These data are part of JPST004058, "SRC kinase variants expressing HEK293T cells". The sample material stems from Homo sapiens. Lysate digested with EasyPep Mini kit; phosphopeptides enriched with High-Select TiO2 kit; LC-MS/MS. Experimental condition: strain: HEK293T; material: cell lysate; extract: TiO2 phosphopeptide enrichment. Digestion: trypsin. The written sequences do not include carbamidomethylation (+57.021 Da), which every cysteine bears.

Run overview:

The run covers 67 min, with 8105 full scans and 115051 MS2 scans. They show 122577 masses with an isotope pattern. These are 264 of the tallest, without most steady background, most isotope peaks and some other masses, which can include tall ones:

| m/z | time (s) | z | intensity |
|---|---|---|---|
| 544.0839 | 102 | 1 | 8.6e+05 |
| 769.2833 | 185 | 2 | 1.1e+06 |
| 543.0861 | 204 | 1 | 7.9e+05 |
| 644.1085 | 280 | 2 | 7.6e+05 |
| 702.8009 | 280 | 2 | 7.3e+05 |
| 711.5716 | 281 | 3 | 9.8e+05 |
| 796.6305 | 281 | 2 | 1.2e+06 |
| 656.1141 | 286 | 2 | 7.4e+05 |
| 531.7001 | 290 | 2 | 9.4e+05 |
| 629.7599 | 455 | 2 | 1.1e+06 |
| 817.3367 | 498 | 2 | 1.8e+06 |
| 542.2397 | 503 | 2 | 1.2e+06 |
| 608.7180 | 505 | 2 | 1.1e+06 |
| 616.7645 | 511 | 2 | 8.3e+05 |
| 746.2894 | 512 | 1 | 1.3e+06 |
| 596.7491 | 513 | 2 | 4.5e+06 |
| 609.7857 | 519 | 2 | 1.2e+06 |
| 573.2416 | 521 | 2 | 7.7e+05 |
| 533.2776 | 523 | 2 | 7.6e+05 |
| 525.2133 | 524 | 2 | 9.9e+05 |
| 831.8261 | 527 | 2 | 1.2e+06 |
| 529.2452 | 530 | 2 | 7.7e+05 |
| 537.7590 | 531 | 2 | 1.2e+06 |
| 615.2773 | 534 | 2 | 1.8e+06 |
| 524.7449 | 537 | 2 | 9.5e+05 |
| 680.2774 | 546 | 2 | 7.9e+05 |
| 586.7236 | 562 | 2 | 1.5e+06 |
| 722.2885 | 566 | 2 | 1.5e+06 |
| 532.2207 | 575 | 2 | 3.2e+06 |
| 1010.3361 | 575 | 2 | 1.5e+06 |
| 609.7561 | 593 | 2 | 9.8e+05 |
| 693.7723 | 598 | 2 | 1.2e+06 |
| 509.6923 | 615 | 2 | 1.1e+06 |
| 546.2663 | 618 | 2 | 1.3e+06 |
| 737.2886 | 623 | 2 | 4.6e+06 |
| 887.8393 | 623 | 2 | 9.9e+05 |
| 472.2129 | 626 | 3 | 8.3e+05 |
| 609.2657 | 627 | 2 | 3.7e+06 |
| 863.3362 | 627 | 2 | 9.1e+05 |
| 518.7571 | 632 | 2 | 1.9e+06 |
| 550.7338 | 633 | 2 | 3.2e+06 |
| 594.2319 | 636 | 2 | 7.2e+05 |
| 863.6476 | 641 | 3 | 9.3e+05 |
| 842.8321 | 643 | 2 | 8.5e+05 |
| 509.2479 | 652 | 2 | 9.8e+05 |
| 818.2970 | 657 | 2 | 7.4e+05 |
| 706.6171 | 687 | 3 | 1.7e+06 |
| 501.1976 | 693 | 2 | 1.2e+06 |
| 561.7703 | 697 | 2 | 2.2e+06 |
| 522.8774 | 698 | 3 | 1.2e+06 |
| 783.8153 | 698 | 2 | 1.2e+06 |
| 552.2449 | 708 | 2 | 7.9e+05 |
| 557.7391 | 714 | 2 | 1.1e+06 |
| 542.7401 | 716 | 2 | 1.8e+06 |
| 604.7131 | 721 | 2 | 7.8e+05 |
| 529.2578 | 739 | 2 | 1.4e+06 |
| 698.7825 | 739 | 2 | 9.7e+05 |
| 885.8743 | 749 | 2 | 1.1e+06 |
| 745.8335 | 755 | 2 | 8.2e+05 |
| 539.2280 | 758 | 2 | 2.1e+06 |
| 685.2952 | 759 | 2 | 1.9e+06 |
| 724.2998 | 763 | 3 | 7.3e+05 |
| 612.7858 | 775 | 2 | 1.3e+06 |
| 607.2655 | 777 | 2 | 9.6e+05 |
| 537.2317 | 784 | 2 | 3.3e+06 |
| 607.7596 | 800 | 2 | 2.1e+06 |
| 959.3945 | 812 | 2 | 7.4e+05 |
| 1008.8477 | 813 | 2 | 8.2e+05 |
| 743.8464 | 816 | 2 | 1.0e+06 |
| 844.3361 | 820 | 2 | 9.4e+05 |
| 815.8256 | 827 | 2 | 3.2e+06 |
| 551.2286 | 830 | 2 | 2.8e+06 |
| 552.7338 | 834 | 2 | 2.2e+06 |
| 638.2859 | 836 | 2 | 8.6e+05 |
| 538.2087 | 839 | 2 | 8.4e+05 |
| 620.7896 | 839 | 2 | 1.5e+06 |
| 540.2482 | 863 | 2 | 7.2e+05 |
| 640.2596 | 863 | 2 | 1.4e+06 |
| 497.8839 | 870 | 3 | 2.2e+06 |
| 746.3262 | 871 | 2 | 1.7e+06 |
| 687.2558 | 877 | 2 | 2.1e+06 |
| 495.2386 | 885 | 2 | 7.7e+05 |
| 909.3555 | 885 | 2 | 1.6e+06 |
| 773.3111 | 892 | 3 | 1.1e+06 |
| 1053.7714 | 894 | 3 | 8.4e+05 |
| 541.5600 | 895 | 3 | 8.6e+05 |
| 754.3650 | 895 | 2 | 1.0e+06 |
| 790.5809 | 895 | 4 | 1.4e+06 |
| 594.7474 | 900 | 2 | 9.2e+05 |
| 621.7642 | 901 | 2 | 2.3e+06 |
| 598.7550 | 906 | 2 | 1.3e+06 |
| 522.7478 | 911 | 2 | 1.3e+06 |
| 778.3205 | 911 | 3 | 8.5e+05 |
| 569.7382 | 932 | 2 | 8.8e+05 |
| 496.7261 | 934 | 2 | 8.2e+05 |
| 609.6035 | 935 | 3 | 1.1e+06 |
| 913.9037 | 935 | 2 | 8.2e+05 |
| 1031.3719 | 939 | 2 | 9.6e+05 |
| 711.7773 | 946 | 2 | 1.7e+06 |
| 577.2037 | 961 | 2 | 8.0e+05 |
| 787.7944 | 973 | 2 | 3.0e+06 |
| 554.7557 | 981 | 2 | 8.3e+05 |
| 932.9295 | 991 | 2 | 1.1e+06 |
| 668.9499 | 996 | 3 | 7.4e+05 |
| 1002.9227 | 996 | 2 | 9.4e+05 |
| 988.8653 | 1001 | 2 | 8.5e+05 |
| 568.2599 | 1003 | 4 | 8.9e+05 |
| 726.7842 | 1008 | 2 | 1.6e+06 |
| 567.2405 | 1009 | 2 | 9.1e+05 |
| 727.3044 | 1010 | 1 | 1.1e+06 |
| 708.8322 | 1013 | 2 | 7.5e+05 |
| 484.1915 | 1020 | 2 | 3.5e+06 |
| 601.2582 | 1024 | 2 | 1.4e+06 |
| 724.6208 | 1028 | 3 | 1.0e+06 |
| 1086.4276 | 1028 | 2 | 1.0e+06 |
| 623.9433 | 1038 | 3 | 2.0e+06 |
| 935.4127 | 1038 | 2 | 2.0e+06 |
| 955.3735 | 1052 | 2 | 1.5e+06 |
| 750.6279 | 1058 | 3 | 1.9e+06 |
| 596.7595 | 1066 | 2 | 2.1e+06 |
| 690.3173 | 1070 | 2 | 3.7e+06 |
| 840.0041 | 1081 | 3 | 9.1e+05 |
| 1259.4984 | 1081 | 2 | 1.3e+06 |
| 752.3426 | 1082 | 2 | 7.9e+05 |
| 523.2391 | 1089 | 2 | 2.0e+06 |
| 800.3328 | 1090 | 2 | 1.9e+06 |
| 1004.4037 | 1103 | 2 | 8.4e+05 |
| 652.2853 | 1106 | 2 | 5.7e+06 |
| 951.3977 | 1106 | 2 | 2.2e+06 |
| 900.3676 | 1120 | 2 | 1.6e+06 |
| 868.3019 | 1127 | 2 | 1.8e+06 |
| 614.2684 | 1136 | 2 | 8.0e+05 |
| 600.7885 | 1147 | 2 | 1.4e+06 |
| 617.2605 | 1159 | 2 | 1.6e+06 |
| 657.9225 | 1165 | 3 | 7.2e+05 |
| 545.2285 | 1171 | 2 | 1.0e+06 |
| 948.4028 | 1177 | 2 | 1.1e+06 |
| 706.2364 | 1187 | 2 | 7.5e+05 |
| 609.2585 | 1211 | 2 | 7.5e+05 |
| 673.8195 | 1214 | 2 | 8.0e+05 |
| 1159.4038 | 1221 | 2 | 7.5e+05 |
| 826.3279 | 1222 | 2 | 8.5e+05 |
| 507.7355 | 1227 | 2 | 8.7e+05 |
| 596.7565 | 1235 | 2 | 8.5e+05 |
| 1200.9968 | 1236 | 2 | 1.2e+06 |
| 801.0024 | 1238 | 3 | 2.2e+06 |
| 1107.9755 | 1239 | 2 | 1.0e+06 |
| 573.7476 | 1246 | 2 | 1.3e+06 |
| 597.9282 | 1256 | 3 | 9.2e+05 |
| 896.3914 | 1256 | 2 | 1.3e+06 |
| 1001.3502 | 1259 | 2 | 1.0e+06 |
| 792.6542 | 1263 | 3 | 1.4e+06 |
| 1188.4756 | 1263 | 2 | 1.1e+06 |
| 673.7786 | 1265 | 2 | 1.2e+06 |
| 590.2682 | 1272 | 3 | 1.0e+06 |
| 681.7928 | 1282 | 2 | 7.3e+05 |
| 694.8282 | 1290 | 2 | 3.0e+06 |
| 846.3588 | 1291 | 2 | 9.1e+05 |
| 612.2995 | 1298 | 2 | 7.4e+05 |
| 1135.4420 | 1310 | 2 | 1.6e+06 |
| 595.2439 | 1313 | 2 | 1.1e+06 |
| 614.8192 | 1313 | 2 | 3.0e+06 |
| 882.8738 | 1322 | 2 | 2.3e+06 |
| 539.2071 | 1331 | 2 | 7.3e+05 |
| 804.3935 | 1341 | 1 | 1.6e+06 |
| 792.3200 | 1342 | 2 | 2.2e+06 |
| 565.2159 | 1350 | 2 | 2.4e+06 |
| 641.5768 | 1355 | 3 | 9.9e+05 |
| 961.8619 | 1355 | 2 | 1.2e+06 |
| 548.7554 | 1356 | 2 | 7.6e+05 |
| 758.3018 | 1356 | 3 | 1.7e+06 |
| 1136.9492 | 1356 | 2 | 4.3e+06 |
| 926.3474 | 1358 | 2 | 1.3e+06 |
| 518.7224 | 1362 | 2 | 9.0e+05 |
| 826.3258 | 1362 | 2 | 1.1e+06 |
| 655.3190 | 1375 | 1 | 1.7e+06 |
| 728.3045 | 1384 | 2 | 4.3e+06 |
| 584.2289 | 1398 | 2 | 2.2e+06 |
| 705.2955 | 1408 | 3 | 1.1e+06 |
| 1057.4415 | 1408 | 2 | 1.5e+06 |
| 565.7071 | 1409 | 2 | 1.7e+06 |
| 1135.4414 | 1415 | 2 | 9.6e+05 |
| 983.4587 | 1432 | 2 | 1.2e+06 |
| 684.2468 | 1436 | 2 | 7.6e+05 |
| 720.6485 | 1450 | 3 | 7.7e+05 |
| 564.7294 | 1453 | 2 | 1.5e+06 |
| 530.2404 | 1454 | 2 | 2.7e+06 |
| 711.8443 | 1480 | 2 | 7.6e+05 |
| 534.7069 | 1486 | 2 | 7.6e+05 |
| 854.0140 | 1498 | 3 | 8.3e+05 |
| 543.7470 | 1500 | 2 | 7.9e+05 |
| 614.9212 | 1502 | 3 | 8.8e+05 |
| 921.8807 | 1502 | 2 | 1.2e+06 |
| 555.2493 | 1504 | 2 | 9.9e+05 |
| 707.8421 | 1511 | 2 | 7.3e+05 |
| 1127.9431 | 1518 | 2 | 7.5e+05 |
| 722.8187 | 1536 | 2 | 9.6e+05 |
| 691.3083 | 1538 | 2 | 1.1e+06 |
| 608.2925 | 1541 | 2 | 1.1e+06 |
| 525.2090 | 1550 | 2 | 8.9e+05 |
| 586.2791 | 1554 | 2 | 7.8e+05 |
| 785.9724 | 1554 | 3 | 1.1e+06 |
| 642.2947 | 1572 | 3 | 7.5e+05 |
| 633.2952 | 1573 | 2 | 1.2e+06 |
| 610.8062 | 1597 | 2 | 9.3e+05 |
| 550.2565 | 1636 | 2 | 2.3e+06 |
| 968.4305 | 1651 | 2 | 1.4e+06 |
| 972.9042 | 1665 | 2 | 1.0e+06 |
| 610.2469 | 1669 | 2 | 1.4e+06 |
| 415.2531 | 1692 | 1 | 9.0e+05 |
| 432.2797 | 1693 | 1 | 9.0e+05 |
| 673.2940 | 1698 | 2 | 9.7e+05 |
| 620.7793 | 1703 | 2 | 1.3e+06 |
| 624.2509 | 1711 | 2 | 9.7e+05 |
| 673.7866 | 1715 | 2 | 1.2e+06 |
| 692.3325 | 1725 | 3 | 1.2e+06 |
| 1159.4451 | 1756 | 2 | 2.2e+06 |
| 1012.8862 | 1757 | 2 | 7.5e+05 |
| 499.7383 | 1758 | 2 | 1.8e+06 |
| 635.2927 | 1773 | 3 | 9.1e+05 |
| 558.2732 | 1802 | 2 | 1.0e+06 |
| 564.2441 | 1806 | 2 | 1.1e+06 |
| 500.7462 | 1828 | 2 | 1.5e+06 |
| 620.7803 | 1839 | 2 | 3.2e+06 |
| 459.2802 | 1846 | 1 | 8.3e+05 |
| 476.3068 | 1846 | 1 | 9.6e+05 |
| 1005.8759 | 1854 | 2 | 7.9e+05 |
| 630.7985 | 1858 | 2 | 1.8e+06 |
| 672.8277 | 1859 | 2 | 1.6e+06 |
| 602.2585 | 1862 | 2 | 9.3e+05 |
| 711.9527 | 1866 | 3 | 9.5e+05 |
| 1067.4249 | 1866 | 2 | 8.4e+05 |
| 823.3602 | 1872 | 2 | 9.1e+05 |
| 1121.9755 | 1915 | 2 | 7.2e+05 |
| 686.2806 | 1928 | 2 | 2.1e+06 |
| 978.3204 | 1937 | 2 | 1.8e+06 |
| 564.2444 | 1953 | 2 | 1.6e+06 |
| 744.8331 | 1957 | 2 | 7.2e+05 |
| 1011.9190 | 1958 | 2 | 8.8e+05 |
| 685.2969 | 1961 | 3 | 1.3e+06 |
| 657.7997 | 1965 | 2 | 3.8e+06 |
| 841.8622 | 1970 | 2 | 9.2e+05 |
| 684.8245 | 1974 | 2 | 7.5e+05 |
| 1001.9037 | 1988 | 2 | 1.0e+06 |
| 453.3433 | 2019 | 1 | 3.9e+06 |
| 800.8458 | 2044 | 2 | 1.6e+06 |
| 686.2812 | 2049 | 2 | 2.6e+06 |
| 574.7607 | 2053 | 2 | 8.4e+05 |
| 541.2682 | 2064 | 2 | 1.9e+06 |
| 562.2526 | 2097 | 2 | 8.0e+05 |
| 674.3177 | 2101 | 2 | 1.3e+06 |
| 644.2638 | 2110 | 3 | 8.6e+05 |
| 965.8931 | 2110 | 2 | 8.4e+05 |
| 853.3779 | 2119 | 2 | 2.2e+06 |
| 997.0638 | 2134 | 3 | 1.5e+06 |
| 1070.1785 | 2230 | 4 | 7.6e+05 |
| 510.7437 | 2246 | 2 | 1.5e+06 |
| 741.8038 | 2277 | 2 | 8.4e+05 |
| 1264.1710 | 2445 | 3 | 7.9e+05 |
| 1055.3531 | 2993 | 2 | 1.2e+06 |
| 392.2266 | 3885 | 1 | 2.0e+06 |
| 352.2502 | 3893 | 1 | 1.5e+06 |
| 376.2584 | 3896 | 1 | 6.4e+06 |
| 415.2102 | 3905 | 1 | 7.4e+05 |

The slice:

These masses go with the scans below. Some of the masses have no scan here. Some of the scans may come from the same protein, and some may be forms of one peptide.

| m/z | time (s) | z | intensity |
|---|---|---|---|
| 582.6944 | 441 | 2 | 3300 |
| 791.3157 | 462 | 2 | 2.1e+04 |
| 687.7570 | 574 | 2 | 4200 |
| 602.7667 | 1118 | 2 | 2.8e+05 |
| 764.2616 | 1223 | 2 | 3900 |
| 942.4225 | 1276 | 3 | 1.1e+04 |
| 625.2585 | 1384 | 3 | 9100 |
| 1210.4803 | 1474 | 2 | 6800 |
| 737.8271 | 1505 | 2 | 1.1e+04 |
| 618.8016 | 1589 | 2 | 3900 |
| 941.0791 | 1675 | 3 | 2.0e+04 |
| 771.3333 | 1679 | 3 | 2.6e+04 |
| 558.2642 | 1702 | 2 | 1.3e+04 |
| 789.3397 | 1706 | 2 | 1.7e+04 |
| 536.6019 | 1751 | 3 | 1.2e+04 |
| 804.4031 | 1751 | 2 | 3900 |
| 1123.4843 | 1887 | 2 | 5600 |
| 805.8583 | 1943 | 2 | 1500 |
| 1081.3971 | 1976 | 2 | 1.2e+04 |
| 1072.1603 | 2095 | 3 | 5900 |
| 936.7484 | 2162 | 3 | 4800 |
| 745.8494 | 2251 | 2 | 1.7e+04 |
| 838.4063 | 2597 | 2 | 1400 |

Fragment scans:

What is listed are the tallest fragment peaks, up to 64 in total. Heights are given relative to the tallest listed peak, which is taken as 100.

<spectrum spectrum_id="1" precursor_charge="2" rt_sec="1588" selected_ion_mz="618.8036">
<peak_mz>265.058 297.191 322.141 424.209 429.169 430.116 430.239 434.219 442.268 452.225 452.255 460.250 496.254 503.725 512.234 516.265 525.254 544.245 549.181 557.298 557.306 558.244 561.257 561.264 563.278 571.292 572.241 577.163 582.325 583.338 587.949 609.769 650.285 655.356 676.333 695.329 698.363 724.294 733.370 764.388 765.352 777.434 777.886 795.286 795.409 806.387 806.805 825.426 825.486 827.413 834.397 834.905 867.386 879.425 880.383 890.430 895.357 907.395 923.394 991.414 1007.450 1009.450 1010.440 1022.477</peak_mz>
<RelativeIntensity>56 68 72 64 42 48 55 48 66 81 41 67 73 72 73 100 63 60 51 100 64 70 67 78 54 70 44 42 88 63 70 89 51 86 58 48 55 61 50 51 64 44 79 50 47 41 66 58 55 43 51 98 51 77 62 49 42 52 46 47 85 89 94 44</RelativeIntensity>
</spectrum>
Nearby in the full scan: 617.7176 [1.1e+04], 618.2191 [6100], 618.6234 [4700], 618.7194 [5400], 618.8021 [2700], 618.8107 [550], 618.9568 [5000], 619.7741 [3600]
Sequence: ITVQAS(+79.97)PGLDR, probability 90%
Ion assignments: b4 442.268 | y4 460.250 | y5 557.306 | b6-H3PO4 582.325 | y6 724.294 | y8-H3PO4 825.426 | y8 923.394 | y9 1022.477

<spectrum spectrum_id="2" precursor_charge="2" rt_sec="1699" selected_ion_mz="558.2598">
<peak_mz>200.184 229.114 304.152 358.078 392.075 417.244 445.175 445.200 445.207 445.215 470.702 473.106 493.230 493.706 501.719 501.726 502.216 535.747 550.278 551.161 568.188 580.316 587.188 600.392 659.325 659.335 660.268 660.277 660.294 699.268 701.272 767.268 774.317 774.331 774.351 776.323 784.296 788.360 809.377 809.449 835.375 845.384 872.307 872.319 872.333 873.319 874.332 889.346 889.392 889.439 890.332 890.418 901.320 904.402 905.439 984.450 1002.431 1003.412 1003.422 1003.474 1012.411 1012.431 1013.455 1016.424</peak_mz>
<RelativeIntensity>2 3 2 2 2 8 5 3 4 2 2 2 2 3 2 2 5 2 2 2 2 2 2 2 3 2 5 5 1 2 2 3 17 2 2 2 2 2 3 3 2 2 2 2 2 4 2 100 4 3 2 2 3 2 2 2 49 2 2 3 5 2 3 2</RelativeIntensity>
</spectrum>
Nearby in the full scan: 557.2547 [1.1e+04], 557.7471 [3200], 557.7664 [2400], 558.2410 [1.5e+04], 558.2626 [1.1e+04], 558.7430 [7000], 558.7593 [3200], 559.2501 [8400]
Sequence: ILDNY(+79.97)IER, probability 99%
Ion assignments: int NY(+79.97) 358.078 | y3 417.244 | y6²⁺ 445.175 | int DNY(+79.97) 473.106 | y7²⁺ 501.719 | y4 660.277 | b5 699.268 | y5 774.317 | y6-NH3 872.319 | y6 889.346 | y7 1002.431

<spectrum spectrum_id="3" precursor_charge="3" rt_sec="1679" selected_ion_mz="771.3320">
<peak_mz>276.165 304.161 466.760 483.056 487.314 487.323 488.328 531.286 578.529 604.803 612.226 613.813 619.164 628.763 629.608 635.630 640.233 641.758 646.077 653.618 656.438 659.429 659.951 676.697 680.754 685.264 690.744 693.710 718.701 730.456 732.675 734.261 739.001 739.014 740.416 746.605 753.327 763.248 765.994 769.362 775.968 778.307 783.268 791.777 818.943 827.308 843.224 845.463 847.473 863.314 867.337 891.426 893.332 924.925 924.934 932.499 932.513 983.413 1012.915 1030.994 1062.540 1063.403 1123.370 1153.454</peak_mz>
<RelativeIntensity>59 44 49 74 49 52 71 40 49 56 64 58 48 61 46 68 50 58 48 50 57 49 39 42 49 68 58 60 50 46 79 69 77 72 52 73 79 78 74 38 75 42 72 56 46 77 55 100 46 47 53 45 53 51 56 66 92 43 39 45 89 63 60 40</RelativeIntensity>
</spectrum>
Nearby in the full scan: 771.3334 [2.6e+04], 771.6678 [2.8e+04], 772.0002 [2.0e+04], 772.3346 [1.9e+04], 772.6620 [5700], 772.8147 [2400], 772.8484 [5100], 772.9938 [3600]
Sequence: TGSTSSKEDDY(+79.97)ESDAATIVQK, probability 65% or TGSTSS(+79.97)KEDDYESDAATIVQK, probability 5% or TGSTS(+79.97)SKEDDYESDAATIVQK, probability 5%
Ion assignments (best match): y9²⁺ 466.760 | y4 487.323 | y10²⁺ 531.286 | b12²⁺ 690.744 | y7 730.456 | b13²⁺ 734.261 | b14-NH3²⁺ 783.268 | b14²⁺ 791.777 | b15²⁺ 827.308 | y8 845.463 | y9 932.499 | y17²⁺ 983.413

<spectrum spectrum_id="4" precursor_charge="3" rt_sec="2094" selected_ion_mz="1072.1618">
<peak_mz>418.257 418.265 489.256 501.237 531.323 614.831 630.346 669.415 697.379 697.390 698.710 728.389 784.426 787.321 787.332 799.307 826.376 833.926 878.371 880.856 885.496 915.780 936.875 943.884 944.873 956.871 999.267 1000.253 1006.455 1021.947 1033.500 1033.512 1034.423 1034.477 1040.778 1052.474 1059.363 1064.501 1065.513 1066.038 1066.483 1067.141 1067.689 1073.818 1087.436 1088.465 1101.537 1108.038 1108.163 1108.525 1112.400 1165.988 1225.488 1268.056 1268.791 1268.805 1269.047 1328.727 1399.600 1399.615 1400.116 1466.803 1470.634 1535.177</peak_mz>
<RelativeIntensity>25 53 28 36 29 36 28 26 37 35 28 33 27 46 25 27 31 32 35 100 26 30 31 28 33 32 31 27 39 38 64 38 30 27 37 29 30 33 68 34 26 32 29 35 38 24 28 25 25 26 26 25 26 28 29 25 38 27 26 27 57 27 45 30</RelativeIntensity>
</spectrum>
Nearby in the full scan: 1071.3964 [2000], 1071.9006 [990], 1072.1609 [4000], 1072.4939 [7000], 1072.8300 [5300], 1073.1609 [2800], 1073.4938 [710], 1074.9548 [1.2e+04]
Sequence: TVASQPISTQTLVEGENDEQSS(+79.97)TDQASAIK, probability 30% or TVASQPISTQTLVEGENDEQSST(+79.97)DQASAIK, probability 15% or TVASQPISTQTLVEGENDEQS(+79.97)STDQASAIK, probability 15%
Ion assignments (best match): y4 418.265 | b7 697.390 | b8 784.426 | y14²⁺ 787.321 | y17²⁺ 944.873 | prec-NH3³⁺ 1066.483

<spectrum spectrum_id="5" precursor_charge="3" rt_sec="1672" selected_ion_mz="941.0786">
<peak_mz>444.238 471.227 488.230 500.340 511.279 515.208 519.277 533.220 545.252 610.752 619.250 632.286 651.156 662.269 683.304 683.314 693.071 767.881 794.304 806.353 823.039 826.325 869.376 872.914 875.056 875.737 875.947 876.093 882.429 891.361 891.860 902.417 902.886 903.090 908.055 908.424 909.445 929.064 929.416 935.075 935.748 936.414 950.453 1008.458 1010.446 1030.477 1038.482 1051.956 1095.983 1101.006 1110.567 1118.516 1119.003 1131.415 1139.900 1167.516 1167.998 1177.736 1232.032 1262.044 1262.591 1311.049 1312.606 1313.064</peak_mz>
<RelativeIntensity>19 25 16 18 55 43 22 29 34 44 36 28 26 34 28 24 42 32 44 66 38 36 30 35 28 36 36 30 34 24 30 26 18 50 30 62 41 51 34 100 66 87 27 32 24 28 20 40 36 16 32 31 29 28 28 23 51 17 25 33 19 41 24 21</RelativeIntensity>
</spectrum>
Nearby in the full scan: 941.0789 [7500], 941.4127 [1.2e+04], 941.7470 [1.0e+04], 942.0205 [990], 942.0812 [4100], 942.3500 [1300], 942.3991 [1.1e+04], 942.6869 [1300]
Sequence: VTGTEGSSSTLVDYTSTSS(+79.97)TGGS(+79.97)PVRK, probability 25% or VTGTEGSSSTLVDYTSTSST(+79.97)GGS(+79.97)PVRK, probability 15% or VTGTEGSSSTLVDYTSTS(+79.97)STGGS(+79.97)PVRK, probability 10% or VTGTEGSSSTLVDYTS(+79.97)TSSTGGS(+79.97)PVRK, probability 10%
Ion assignments (best match): b5 488.230 | b6 545.252 | b7 632.286 | y12²⁺ 662.269 | b9 806.353 | y26³⁺ 908.055 | prec-H3PO4³⁺ 908.424 | prec-H2O³⁺ 935.075 | y9-H3PO4 950.453 | y18²⁺ 1008.458 | y19²⁺ 1051.956 | y22-H3PO4²⁺ 1118.516 | y22²⁺ 1167.516 | y23²⁺ 1232.032 | y25-H3PO4²⁺ 1262.044 | y25²⁺ 1311.049 | y26-H3PO4²⁺ 1312.606

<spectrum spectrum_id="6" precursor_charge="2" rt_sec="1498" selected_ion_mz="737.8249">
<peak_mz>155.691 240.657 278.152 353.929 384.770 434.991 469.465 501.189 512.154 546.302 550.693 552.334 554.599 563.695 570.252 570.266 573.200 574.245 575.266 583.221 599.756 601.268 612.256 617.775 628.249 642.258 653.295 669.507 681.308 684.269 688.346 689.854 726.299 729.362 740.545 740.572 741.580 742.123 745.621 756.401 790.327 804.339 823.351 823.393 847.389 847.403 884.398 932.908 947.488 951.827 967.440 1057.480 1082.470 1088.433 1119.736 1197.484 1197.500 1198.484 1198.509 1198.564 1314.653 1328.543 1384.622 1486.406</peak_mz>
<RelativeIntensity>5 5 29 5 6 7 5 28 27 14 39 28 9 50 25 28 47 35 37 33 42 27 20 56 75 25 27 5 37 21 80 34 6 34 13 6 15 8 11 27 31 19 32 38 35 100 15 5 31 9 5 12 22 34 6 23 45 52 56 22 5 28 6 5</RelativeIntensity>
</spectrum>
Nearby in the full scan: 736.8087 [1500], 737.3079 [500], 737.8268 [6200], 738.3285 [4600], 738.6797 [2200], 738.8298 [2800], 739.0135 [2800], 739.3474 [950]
Sequence: Y(+79.97)REVPPPYDMK, probability 99%
Ion assignments: y2 278.152 | a3 501.189 | b3-NH3 512.154 | b4 628.249 | y5 653.295 | b6-H2O 804.339 | y7 847.403 | b8 1082.470 | b9 1197.500 | b9 M+1 1198.509 | b10 1328.543

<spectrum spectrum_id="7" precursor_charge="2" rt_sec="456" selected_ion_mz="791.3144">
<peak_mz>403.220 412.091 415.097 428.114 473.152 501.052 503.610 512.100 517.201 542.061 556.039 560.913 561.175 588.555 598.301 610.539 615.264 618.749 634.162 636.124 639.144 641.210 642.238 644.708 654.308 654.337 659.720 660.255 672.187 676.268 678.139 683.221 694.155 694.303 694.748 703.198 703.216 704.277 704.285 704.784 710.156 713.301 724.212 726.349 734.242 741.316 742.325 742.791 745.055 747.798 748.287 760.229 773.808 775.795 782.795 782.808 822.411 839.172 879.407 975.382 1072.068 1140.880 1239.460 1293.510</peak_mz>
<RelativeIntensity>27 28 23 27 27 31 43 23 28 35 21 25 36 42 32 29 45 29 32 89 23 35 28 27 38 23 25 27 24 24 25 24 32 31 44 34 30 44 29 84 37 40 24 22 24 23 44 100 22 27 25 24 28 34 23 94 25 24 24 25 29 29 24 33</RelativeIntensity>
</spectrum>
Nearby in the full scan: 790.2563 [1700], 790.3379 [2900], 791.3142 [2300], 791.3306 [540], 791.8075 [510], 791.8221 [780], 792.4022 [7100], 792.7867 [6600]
Sequence: SSGGGY(+79.97)GGGPAGGHGGNR, probability 90%
Ion assignments: y13²⁺ 618.749 | y7 654.308 | b8 703.216 | y16²⁺ 704.285 | prec-H3PO4²⁺ 742.325 | y17²⁺ 747.798 | b9 760.229 | prec-NH3²⁺ 782.795 | y9 822.411 | y10 879.407 | y14 1293.510

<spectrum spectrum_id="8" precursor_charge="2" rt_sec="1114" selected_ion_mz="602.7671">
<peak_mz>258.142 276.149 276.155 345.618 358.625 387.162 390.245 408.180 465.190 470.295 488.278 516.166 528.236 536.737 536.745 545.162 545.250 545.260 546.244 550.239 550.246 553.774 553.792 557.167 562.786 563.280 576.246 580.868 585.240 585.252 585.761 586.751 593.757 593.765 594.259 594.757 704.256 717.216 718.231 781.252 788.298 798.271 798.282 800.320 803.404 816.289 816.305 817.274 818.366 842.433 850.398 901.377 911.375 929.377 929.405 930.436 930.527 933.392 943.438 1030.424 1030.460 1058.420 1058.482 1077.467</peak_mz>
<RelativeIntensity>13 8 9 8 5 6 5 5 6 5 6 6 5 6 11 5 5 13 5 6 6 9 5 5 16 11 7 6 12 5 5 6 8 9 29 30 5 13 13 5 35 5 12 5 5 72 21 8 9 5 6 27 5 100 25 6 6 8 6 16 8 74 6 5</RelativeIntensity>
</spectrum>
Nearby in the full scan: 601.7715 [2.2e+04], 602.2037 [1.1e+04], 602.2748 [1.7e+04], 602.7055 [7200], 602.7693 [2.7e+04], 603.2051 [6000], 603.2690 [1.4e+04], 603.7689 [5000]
Sequence: DRDY(+79.97)SVLEK, probability 99%
Ion assignments: y2-H2O 258.142 | y2 276.155 | b3 387.162 | b7²⁺ 465.190 | y4-H2O 470.295 | y8-NH3²⁺ 536.737 | int DY(+79.97)SV 545.162 | y8²⁺ 545.250 | prec-H3PO4²⁺ 553.774 | prec-H2O²⁺ 593.757 | b5 717.216 | a6 788.298 | b6-H2O 798.282 | b6 816.289 | y6 818.366 | a7 901.377 | b7 929.377 | y7 933.392 | a8 1030.424 | b8 1058.420

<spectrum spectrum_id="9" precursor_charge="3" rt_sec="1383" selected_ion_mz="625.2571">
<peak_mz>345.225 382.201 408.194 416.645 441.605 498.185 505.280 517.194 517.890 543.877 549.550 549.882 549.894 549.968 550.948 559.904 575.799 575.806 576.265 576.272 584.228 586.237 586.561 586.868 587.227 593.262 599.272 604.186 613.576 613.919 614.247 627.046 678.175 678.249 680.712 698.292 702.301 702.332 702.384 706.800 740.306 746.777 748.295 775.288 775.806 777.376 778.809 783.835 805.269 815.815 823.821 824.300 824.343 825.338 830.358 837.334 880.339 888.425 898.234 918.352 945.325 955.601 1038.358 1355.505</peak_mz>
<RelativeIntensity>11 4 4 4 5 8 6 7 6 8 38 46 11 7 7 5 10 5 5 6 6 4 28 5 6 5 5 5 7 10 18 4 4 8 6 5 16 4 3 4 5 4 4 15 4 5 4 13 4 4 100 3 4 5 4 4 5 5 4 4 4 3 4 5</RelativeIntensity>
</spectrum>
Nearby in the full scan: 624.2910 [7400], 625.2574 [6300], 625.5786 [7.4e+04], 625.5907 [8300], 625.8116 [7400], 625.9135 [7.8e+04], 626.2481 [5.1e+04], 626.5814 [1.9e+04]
Sequence: VQPGHCY(+79.97)HLY(+79.97)NGLR, probability 99%
Ion assignments: y3 345.225 | y6²⁺ 408.194 | y12³⁺ 549.550 | y12³⁺ M+1 549.882 | y9²⁺ 678.249 | y5 702.301 | y10²⁺ 746.777 | y11²⁺ 775.288 | y12²⁺ 823.821 | y9 1355.505

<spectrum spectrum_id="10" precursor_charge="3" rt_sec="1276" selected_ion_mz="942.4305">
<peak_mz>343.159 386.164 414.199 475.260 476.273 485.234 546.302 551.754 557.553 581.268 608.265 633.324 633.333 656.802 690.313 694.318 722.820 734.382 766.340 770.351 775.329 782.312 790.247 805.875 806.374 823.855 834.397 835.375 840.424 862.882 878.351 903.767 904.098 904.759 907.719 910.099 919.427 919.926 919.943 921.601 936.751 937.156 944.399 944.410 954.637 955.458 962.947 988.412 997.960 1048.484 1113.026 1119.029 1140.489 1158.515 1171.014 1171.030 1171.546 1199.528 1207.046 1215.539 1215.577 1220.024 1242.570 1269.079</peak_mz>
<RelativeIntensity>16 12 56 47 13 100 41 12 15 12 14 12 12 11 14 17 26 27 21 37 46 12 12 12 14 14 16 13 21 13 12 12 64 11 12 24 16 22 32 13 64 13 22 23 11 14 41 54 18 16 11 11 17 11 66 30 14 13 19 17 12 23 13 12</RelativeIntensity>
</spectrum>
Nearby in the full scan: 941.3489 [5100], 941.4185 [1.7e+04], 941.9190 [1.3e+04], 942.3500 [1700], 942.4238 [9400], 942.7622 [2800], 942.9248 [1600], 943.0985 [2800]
Sequence: VNEAAPEKPQDDSGTAGGISS(+79.97)TSASVNR, probability 75% or VNEAAPEKPQDDSGTAGGIS(+79.97)STSASVNR, probability 25%
Ion assignments (best match): b3 343.159 | b4 414.199 | y4 475.260 | b5 485.234 | y5 546.302 | y12²⁺ 608.265 | y6 633.333 | y14²⁺ 694.318 | y15²⁺ 722.820 | y7 734.382 | y16²⁺ 766.340 | b15²⁺ 770.351 | b16²⁺ 805.875 | b16²⁺ M+1 806.374 | y17²⁺ 823.855 | b18²⁺ 862.882 | b19²⁺ 919.427 | b19²⁺ M+1 919.926 | prec-NH3³⁺ 936.751 | b20²⁺ 962.947 | y9 988.412 | b23²⁺ 1140.489 | y11 1158.515 | y23²⁺ 1171.014 | y12 1215.539 | b26²⁺ 1269.079

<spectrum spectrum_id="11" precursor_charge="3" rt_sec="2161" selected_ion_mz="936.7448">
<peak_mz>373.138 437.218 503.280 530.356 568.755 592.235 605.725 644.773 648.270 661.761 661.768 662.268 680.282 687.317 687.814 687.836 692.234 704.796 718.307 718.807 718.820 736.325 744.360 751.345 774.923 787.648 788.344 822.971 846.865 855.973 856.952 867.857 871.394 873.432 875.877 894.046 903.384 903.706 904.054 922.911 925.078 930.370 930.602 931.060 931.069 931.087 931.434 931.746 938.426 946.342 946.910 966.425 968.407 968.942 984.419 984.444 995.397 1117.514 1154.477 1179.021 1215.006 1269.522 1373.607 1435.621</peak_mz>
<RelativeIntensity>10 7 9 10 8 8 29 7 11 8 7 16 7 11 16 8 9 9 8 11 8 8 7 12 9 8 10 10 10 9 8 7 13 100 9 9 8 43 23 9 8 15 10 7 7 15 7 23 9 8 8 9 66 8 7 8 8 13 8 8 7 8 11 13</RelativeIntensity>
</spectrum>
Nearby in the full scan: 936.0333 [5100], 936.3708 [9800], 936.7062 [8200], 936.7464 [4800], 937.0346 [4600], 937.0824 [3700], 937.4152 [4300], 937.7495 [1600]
Sequence: SYIDRDSEY(+79.97)LLQENEPDGTLDQK, probability 85%
Ion assignments: int ENE 373.138 | y8²⁺ 437.218 | y4 503.280 | b10²⁺ 661.768 | y12²⁺ 687.317 | y12²⁺ M+1 687.814 | b11²⁺ 718.307 | b11²⁺ M+1 718.807 | b13²⁺ 846.865 | y8 873.432 | prec-NH3³⁺ 931.069 | a8 938.426 | b8 966.425 | b15²⁺ 968.407 | y9-H2O 984.444 | y12 1373.607 | b11 1435.621

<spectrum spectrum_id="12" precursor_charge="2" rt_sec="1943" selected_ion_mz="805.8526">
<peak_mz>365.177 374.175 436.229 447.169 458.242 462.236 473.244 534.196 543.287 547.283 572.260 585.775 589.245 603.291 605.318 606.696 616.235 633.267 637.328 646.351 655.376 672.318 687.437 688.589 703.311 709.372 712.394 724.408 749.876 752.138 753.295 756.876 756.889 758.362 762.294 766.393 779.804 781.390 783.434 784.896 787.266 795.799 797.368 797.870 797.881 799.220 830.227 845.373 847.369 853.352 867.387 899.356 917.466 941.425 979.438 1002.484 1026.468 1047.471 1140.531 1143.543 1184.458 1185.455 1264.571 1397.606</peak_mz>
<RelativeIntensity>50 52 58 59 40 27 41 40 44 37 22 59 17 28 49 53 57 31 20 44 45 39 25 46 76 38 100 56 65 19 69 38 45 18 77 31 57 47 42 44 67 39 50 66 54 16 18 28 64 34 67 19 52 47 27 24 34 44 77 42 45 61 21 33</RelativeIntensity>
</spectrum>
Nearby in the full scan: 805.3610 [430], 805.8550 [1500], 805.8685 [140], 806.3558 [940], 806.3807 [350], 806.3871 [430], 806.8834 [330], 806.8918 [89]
Sequence: VDLVDESGYVSGY(+79.97)K, probability 90%
Ion assignments: y3 447.169 | y4 534.196 | y5-NH3 616.235 | y5 633.267 | prec-H3PO4²⁺ 756.876 | b7 758.362 | b8-H2O 797.368 | y7 853.352 | y10 1184.458 | y10 M+1 1185.455

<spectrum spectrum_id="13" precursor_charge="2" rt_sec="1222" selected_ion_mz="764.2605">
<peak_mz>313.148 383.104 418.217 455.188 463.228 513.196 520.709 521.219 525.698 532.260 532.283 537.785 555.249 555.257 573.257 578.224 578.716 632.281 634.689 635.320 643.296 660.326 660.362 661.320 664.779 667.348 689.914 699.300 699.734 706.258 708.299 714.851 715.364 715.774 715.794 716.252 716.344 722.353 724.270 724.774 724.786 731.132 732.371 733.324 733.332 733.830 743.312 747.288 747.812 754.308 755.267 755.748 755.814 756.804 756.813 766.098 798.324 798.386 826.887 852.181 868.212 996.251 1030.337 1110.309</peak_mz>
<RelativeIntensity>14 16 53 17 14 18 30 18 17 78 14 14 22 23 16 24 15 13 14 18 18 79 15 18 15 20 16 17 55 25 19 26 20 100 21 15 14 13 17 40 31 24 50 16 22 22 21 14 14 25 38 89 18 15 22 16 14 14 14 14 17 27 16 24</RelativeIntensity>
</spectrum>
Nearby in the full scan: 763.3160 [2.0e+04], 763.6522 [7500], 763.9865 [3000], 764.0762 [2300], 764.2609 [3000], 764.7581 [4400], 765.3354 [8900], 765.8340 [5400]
Sequence: (+42.01)-SY(+79.97)DY(+79.97)HQNWGR, probability 70% or (+42.01)-S(+79.97)YDY(+79.97)HQNWGR, probability 30%
Ion assignments (best match): y3 418.217 | y7²⁺ 520.709 | y4 532.260 | y8²⁺ 578.224 | y5-NH3 643.296 | y5 660.326 | y9²⁺ 699.734 | b4 731.132 | prec-H2O²⁺ 755.267 | prec-NH3²⁺ 755.748 | b5 868.212 | b6 996.251 | b7 1110.309

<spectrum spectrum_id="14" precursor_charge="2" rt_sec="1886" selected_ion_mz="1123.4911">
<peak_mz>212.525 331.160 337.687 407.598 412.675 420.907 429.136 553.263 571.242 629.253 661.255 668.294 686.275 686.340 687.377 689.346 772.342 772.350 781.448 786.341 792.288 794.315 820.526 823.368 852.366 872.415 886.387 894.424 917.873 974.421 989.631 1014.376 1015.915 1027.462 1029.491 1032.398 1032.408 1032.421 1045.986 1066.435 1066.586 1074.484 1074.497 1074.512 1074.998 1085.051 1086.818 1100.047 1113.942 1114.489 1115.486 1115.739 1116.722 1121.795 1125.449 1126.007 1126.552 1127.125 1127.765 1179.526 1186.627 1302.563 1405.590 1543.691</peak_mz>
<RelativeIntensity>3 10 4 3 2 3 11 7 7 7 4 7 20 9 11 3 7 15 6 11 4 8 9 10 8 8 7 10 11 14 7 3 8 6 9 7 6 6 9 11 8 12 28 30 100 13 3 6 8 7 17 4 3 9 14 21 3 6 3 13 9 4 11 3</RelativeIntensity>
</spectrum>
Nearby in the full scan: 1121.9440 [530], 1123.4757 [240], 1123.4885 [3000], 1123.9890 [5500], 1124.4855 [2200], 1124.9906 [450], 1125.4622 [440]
Sequence: GPLNSESSNQSLCSVGSLS(+79.97)DK, probability 90%
Ion assignments: y3-H3PO4 331.160 | y3 429.136 | y5 629.253 | b7-NH3 668.294 | y6 686.275 | y7-H3PO4 687.377 | b8 772.350 | b9 886.387 | y9 1032.408 | y20-H3PO4²⁺ 1045.986 | prec-H3PO4²⁺ 1074.497 | prec-H2O²⁺ 1114.489 | b15-NH3 1543.691

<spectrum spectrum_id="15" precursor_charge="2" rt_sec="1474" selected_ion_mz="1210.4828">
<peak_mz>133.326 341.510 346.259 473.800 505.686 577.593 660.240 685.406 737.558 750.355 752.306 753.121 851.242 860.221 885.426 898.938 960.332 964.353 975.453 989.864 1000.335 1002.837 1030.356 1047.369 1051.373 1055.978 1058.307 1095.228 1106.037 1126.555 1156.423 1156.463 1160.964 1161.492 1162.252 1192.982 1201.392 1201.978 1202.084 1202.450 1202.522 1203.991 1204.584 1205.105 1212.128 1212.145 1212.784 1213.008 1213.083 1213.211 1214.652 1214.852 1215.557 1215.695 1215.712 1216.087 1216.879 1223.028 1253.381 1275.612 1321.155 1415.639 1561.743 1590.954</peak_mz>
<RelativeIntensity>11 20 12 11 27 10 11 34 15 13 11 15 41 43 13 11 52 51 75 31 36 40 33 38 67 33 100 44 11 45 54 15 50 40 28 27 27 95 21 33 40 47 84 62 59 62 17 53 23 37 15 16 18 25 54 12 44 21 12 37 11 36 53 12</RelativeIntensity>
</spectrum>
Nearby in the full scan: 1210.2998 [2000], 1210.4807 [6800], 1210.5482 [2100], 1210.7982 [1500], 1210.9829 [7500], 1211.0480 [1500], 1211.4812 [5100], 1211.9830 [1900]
Sequence: MGS(+79.97)DGESDQASATSSDEVQSPVR, probability 60% or MGSDGES(+79.97)DQASATSSDEVQSPVR, probability 25% or MGSDGESDQAS(+79.97)ATSSDEVQSPVR, probability 5%
Ion assignments (best match): y6 685.406 | b10-H3PO4 960.332 | y19²⁺ 975.453 | b11-H3PO4 1047.369 | b10 1058.307 | prec-H3PO4²⁺ 1161.492 | prec-NH3²⁺ 1201.978 | y11 1204.584 | y12 1275.612 | y15 1561.743

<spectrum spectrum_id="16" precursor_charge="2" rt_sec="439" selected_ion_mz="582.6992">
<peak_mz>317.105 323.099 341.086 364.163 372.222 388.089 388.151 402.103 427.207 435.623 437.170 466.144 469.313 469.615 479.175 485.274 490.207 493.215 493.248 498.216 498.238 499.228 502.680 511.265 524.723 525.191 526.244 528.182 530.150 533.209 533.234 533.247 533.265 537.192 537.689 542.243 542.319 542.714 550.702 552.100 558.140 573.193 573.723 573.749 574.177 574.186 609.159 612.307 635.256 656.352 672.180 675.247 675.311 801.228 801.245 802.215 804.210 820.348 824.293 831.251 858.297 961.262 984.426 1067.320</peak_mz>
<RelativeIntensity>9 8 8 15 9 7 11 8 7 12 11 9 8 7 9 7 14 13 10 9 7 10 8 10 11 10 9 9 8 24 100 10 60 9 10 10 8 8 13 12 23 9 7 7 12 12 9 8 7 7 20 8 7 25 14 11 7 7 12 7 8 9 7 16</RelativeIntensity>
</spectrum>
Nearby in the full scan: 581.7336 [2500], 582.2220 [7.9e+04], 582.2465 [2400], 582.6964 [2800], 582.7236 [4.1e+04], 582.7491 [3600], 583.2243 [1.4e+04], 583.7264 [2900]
Sequence: PY(+79.97)GCNECGK, probability 60% or PY(+79.97)ACNDCGK, probability 30% or PY(+79.97)DCGQCGK, probability 5%
Ion assignments (best match): b2 341.086 | y3 364.163 | y4 493.215 | b4 558.140 | prec-NH3²⁺ 574.186 | b5 672.180 | b6 801.228 | y7 824.293 | b7 961.262 | y8 1067.320

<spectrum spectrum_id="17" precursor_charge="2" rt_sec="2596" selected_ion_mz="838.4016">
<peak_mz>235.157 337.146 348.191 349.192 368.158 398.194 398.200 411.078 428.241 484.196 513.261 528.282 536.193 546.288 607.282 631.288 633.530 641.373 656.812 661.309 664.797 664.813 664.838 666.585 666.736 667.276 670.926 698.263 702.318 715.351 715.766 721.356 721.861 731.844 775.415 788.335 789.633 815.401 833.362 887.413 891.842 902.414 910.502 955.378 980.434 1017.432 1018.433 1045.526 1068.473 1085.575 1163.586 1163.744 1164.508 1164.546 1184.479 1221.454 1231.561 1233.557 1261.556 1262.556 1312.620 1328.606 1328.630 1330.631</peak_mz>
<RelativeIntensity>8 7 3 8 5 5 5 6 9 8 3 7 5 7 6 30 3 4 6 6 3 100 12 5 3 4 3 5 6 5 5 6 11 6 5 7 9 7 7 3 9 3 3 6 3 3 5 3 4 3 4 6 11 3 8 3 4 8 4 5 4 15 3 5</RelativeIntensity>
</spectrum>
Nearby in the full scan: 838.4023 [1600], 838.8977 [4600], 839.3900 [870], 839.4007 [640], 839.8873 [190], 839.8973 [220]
Sequence: YAIPTIDAEAY(+79.97)AIGK, probability 99%
Ion assignments: b3 348.191 | b5-H2O 528.282 | b5 546.288 | y11-H2O²⁺ 607.282 | y5 631.288 | b6-H2O 641.373 | y12²⁺ 664.813 | y6 702.318 | y13²⁺ 721.356 | y13²⁺ M+1 721.861 | y8 902.414 | y9 1017.432 | b10 1045.526 | y11 1231.561 | y12 1328.606

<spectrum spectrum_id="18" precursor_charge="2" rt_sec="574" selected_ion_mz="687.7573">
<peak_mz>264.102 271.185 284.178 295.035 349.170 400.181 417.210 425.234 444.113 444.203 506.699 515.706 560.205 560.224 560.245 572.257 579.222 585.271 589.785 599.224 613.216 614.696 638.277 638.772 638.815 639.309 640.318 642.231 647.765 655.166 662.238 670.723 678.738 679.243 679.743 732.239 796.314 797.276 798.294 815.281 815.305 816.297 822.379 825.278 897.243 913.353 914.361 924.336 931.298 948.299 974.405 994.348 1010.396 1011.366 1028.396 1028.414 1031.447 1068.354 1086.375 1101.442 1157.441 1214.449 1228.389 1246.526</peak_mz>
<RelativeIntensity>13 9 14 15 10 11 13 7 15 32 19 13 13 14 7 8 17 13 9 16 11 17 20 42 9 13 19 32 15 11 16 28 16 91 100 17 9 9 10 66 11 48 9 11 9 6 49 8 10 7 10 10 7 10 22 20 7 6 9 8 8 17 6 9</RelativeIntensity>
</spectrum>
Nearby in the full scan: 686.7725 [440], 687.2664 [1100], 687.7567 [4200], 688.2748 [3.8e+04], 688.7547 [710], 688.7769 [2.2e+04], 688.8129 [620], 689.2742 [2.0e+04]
Sequence: CGENVY(+79.97)QCHK, probability 99%
Ion assignments: int GENV 400.181 | b4-NH3 444.113 | y3 444.203 | b5 560.205 | y4 572.257 | y8²⁺ 579.222 | y9-NH3²⁺ 599.224 | b9²⁺ 614.696 | prec-H3PO4²⁺ 638.772 | prec-H2O²⁺ 678.738 | prec-NH3²⁺ 679.243 | prec-NH3²⁺ M+1 679.743 | y5 815.281 | y6 914.361 | b7 931.298 | y7-NH3 1011.366 | y7 1028.396 | y8 1157.441 | y9 1214.449 | b9 1228.389

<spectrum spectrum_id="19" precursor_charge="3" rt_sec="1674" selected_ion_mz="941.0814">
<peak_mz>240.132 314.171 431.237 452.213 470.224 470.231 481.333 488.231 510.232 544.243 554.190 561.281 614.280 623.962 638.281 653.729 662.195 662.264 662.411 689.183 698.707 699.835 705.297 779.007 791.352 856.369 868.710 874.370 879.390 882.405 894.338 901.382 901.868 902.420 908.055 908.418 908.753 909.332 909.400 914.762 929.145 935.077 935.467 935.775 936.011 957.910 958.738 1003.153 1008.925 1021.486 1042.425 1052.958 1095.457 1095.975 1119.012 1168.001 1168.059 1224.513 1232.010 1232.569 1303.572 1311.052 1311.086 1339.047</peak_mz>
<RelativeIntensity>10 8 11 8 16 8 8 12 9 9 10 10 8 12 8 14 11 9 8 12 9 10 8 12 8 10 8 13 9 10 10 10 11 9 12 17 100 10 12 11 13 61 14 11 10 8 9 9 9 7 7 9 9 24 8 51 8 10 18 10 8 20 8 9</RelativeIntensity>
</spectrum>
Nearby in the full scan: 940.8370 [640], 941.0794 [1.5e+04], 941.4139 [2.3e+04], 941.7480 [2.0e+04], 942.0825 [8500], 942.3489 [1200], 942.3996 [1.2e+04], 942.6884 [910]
Sequence: VTGTEGSSSTLVDYTS(+79.97)TSSTGGS(+79.97)PVRK, probability 10% or VTGTEGSSSTLVDYTSTSS(+79.97)TGGS(+79.97)PVRK, probability 10% or VTGTEGSSSTLVDYTSTS(+79.97)STGGS(+79.97)PVRK, probability 10% or VTGTEGSSSTLVDY(+79.97)TSTSSTGGS(+79.97)PVRK, probability 10%
Ion assignments (best match): b3-H2O 240.132 | b5-H2O 470.224 | b5 488.231 | b7-H2O 614.280 | y12²⁺ 662.264 | y25³⁺ 874.370 | y16²⁺ 901.382 | prec-H3PO4³⁺ 908.418 | prec-H2O³⁺ 935.077 | y17²⁺ 957.910 | y20²⁺ 1095.457 | y23²⁺ 1232.010 | y25²⁺ 1311.052

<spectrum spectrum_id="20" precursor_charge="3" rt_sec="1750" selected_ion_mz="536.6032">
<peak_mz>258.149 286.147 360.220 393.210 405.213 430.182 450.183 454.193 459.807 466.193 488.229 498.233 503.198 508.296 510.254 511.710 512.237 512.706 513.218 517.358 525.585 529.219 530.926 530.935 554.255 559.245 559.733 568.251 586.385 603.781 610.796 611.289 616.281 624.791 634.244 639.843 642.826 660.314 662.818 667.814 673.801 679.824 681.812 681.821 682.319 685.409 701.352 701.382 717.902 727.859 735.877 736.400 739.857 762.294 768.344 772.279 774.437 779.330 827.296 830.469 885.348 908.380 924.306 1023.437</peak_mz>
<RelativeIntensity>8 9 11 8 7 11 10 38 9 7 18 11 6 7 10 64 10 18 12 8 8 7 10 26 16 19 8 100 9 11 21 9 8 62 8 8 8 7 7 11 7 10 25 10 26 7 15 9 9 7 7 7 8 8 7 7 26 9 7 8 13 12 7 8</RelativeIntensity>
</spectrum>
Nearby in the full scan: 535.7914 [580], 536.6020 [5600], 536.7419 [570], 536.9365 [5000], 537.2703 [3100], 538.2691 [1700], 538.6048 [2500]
Sequence: HLREY(+79.97)QDLLNVK, probability 99%
Ion assignments: y3 360.220 | b6²⁺ 454.193 | b7-NH3²⁺ 503.198 | b7²⁺ 511.710 | prec-NH3³⁺ 530.926 | b8-H2O²⁺ 559.245 | b8-NH3²⁺ 559.733 | b8²⁺ 568.251 | y5 586.385 | b9-NH3²⁺ 616.281 | b9²⁺ 624.791 | b10²⁺ 681.812 | b10²⁺ M+1 682.319 | y11²⁺ 735.877 | b5-NH3 762.294 | b5 779.330

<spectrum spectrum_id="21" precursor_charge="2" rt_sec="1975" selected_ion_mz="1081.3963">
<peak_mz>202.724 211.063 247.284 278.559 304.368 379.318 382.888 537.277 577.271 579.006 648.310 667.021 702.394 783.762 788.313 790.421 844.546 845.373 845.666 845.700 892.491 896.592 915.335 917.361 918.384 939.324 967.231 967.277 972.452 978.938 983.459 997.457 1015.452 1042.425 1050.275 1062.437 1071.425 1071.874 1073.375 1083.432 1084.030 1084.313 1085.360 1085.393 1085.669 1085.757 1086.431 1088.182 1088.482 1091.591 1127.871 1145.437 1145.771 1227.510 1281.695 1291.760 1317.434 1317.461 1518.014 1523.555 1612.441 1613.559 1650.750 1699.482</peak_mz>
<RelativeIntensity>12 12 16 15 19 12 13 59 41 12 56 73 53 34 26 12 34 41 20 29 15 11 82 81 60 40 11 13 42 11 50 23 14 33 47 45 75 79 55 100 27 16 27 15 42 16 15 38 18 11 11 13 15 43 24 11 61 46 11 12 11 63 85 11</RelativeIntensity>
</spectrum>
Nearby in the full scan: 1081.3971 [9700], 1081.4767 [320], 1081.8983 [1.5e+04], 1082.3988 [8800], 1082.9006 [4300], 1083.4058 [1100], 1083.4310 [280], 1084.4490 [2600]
Sequence: AMMSQSGHEY(+79.97)DPINY(+79.97)MK, probability 55%
Ion assignments: y6 845.373 | b11 1317.434 | y12 1613.559

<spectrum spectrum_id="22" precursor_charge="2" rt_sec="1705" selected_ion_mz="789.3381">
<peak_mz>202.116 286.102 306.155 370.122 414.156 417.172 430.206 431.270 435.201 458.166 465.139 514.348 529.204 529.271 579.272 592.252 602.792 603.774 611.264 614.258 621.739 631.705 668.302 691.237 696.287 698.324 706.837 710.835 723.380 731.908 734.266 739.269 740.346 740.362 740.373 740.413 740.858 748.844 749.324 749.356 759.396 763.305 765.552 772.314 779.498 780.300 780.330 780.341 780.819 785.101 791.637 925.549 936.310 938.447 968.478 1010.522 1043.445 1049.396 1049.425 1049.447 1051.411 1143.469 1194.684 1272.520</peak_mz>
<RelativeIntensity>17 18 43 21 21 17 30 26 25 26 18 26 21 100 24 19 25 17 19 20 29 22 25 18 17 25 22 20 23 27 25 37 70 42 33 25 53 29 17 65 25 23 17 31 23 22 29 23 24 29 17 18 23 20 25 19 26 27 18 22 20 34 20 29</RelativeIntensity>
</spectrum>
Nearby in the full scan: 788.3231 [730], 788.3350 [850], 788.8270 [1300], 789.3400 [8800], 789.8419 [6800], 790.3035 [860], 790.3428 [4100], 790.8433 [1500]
Sequence: SRLGDLY(+79.97)EEEMR, probability 90%
Ion assignments: y2 306.155 | y3 435.201 | b5 529.271 | prec-H3PO4²⁺ 740.346 | prec-H2O²⁺ 780.330 | prec-NH3²⁺ 780.819 | y6 936.310 | y7 1049.396 | b9 1143.469 | b10 1272.520

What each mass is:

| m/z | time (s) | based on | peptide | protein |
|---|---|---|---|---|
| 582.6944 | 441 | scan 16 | PY(+79.97)GCNECGK (uncertain) | ZNF146 (or a close relative), if the peptide is right |
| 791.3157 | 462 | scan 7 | SSGGGY(+79.97)GGGPAGGHGGNR | DHX36 |
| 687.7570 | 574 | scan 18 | CGENVY(+79.97)QCHK | UBR4 |
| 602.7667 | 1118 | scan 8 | DRDY(+79.97)SVLEK | RBBP6 |
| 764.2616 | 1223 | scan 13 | (+42.01)-SY(+79.97)DY(+79.97)HQNWGR (site uncertain) | DHX36 |
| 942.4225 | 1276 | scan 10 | VNEAAPEKPQDDSGTAGGISS(+79.97)TSASVNR (site uncertain) | UBR4 |
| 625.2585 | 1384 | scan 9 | VQPGHCY(+79.97)HLY(+79.97)NGLR | DHX36 |
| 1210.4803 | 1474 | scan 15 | MGS(+79.97)DGESDQASATSSDEVQSPVR (site uncertain) | CDK16 |
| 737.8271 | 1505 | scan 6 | Y(+79.97)REVPPPYDMK | RBBP6 |
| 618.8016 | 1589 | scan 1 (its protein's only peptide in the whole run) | ITVQAS(+79.97)PGLDR | MAP3K11 (rests on one peptide) |
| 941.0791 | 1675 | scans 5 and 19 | VTGTEGSSSTLVDYTSTSS(+79.97)TGGS(+79.97)PVRK (only a guess) | RBBP6, if the peptide is right |
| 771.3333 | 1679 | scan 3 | TGSTSSKEDDY(+79.97)ESDAATIVQK (uncertain) | UBR4, if the peptide is right |
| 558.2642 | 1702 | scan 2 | ILDNY(+79.97)IER | DHX36 |
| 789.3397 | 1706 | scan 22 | SRLGDLY(+79.97)EEEMR | VIM |
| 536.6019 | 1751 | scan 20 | HLREY(+79.97)QDLLNVK | VIM (or a close relative) |
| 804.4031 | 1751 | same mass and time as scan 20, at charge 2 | HLREY(+79.97)QDLLNVK | VIM (or a close relative) |
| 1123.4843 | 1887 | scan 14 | GPLNSESSNQSLCSVGSLS(+79.97)DK | TLK2 |
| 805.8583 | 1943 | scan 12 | VDLVDESGYVSGY(+79.97)K | TPPP |
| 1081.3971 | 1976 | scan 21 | AMMSQSGHEY(+79.97)DPINY(+79.97)MK (uncertain) | RBBP6, if the peptide is right |
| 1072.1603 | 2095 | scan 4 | TVASQPISTQTLVEGENDEQSS(+79.97)TDQASAIK (only a guess) | UBR4, if the peptide is right |
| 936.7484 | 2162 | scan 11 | SYIDRDSEY(+79.97)LLQENEPDGTLDQK | DHX36 |
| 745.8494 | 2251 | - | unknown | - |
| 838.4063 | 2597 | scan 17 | YAIPTIDAEAY(+79.97)AIGK | RBBP6 |

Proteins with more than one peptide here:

- Scans 2, 7, 9, 11 and 13: 5 peptides of ATP-dependent DNA/RNA helicase DHX36 (DHX36, Q9H2U1). These scans cover residues 2-11, 17-34, 161-183, 244-251 and 606-619 of its 1008 residues.
- Scans 6, 8 and 17: 3 peptides of E3 ubiquitin-protein ligase RBBP6 (RBBP6, Q7Z6E9). These scans cover residues 218-232, 799-809 and 1405-1413 of its 1792 residues. Scans 5, 19 and 21 may belong here too.
- Scans 10 and 18: 2 peptides of E3 ubiquitin-protein ligase UBR4 (UBR4, Q5T4S7). These scans cover residues 3677-3686 and 3767-3794 of its 5183 residues. Scans 3 and 4 may belong here too.
- Scans 20 and 22: 2 peptides of Vimentin (VIM, P08670). These scans cover residues 144-155 and 379-390 of its 466 residues. 1 of the peptides could also come from a close relative.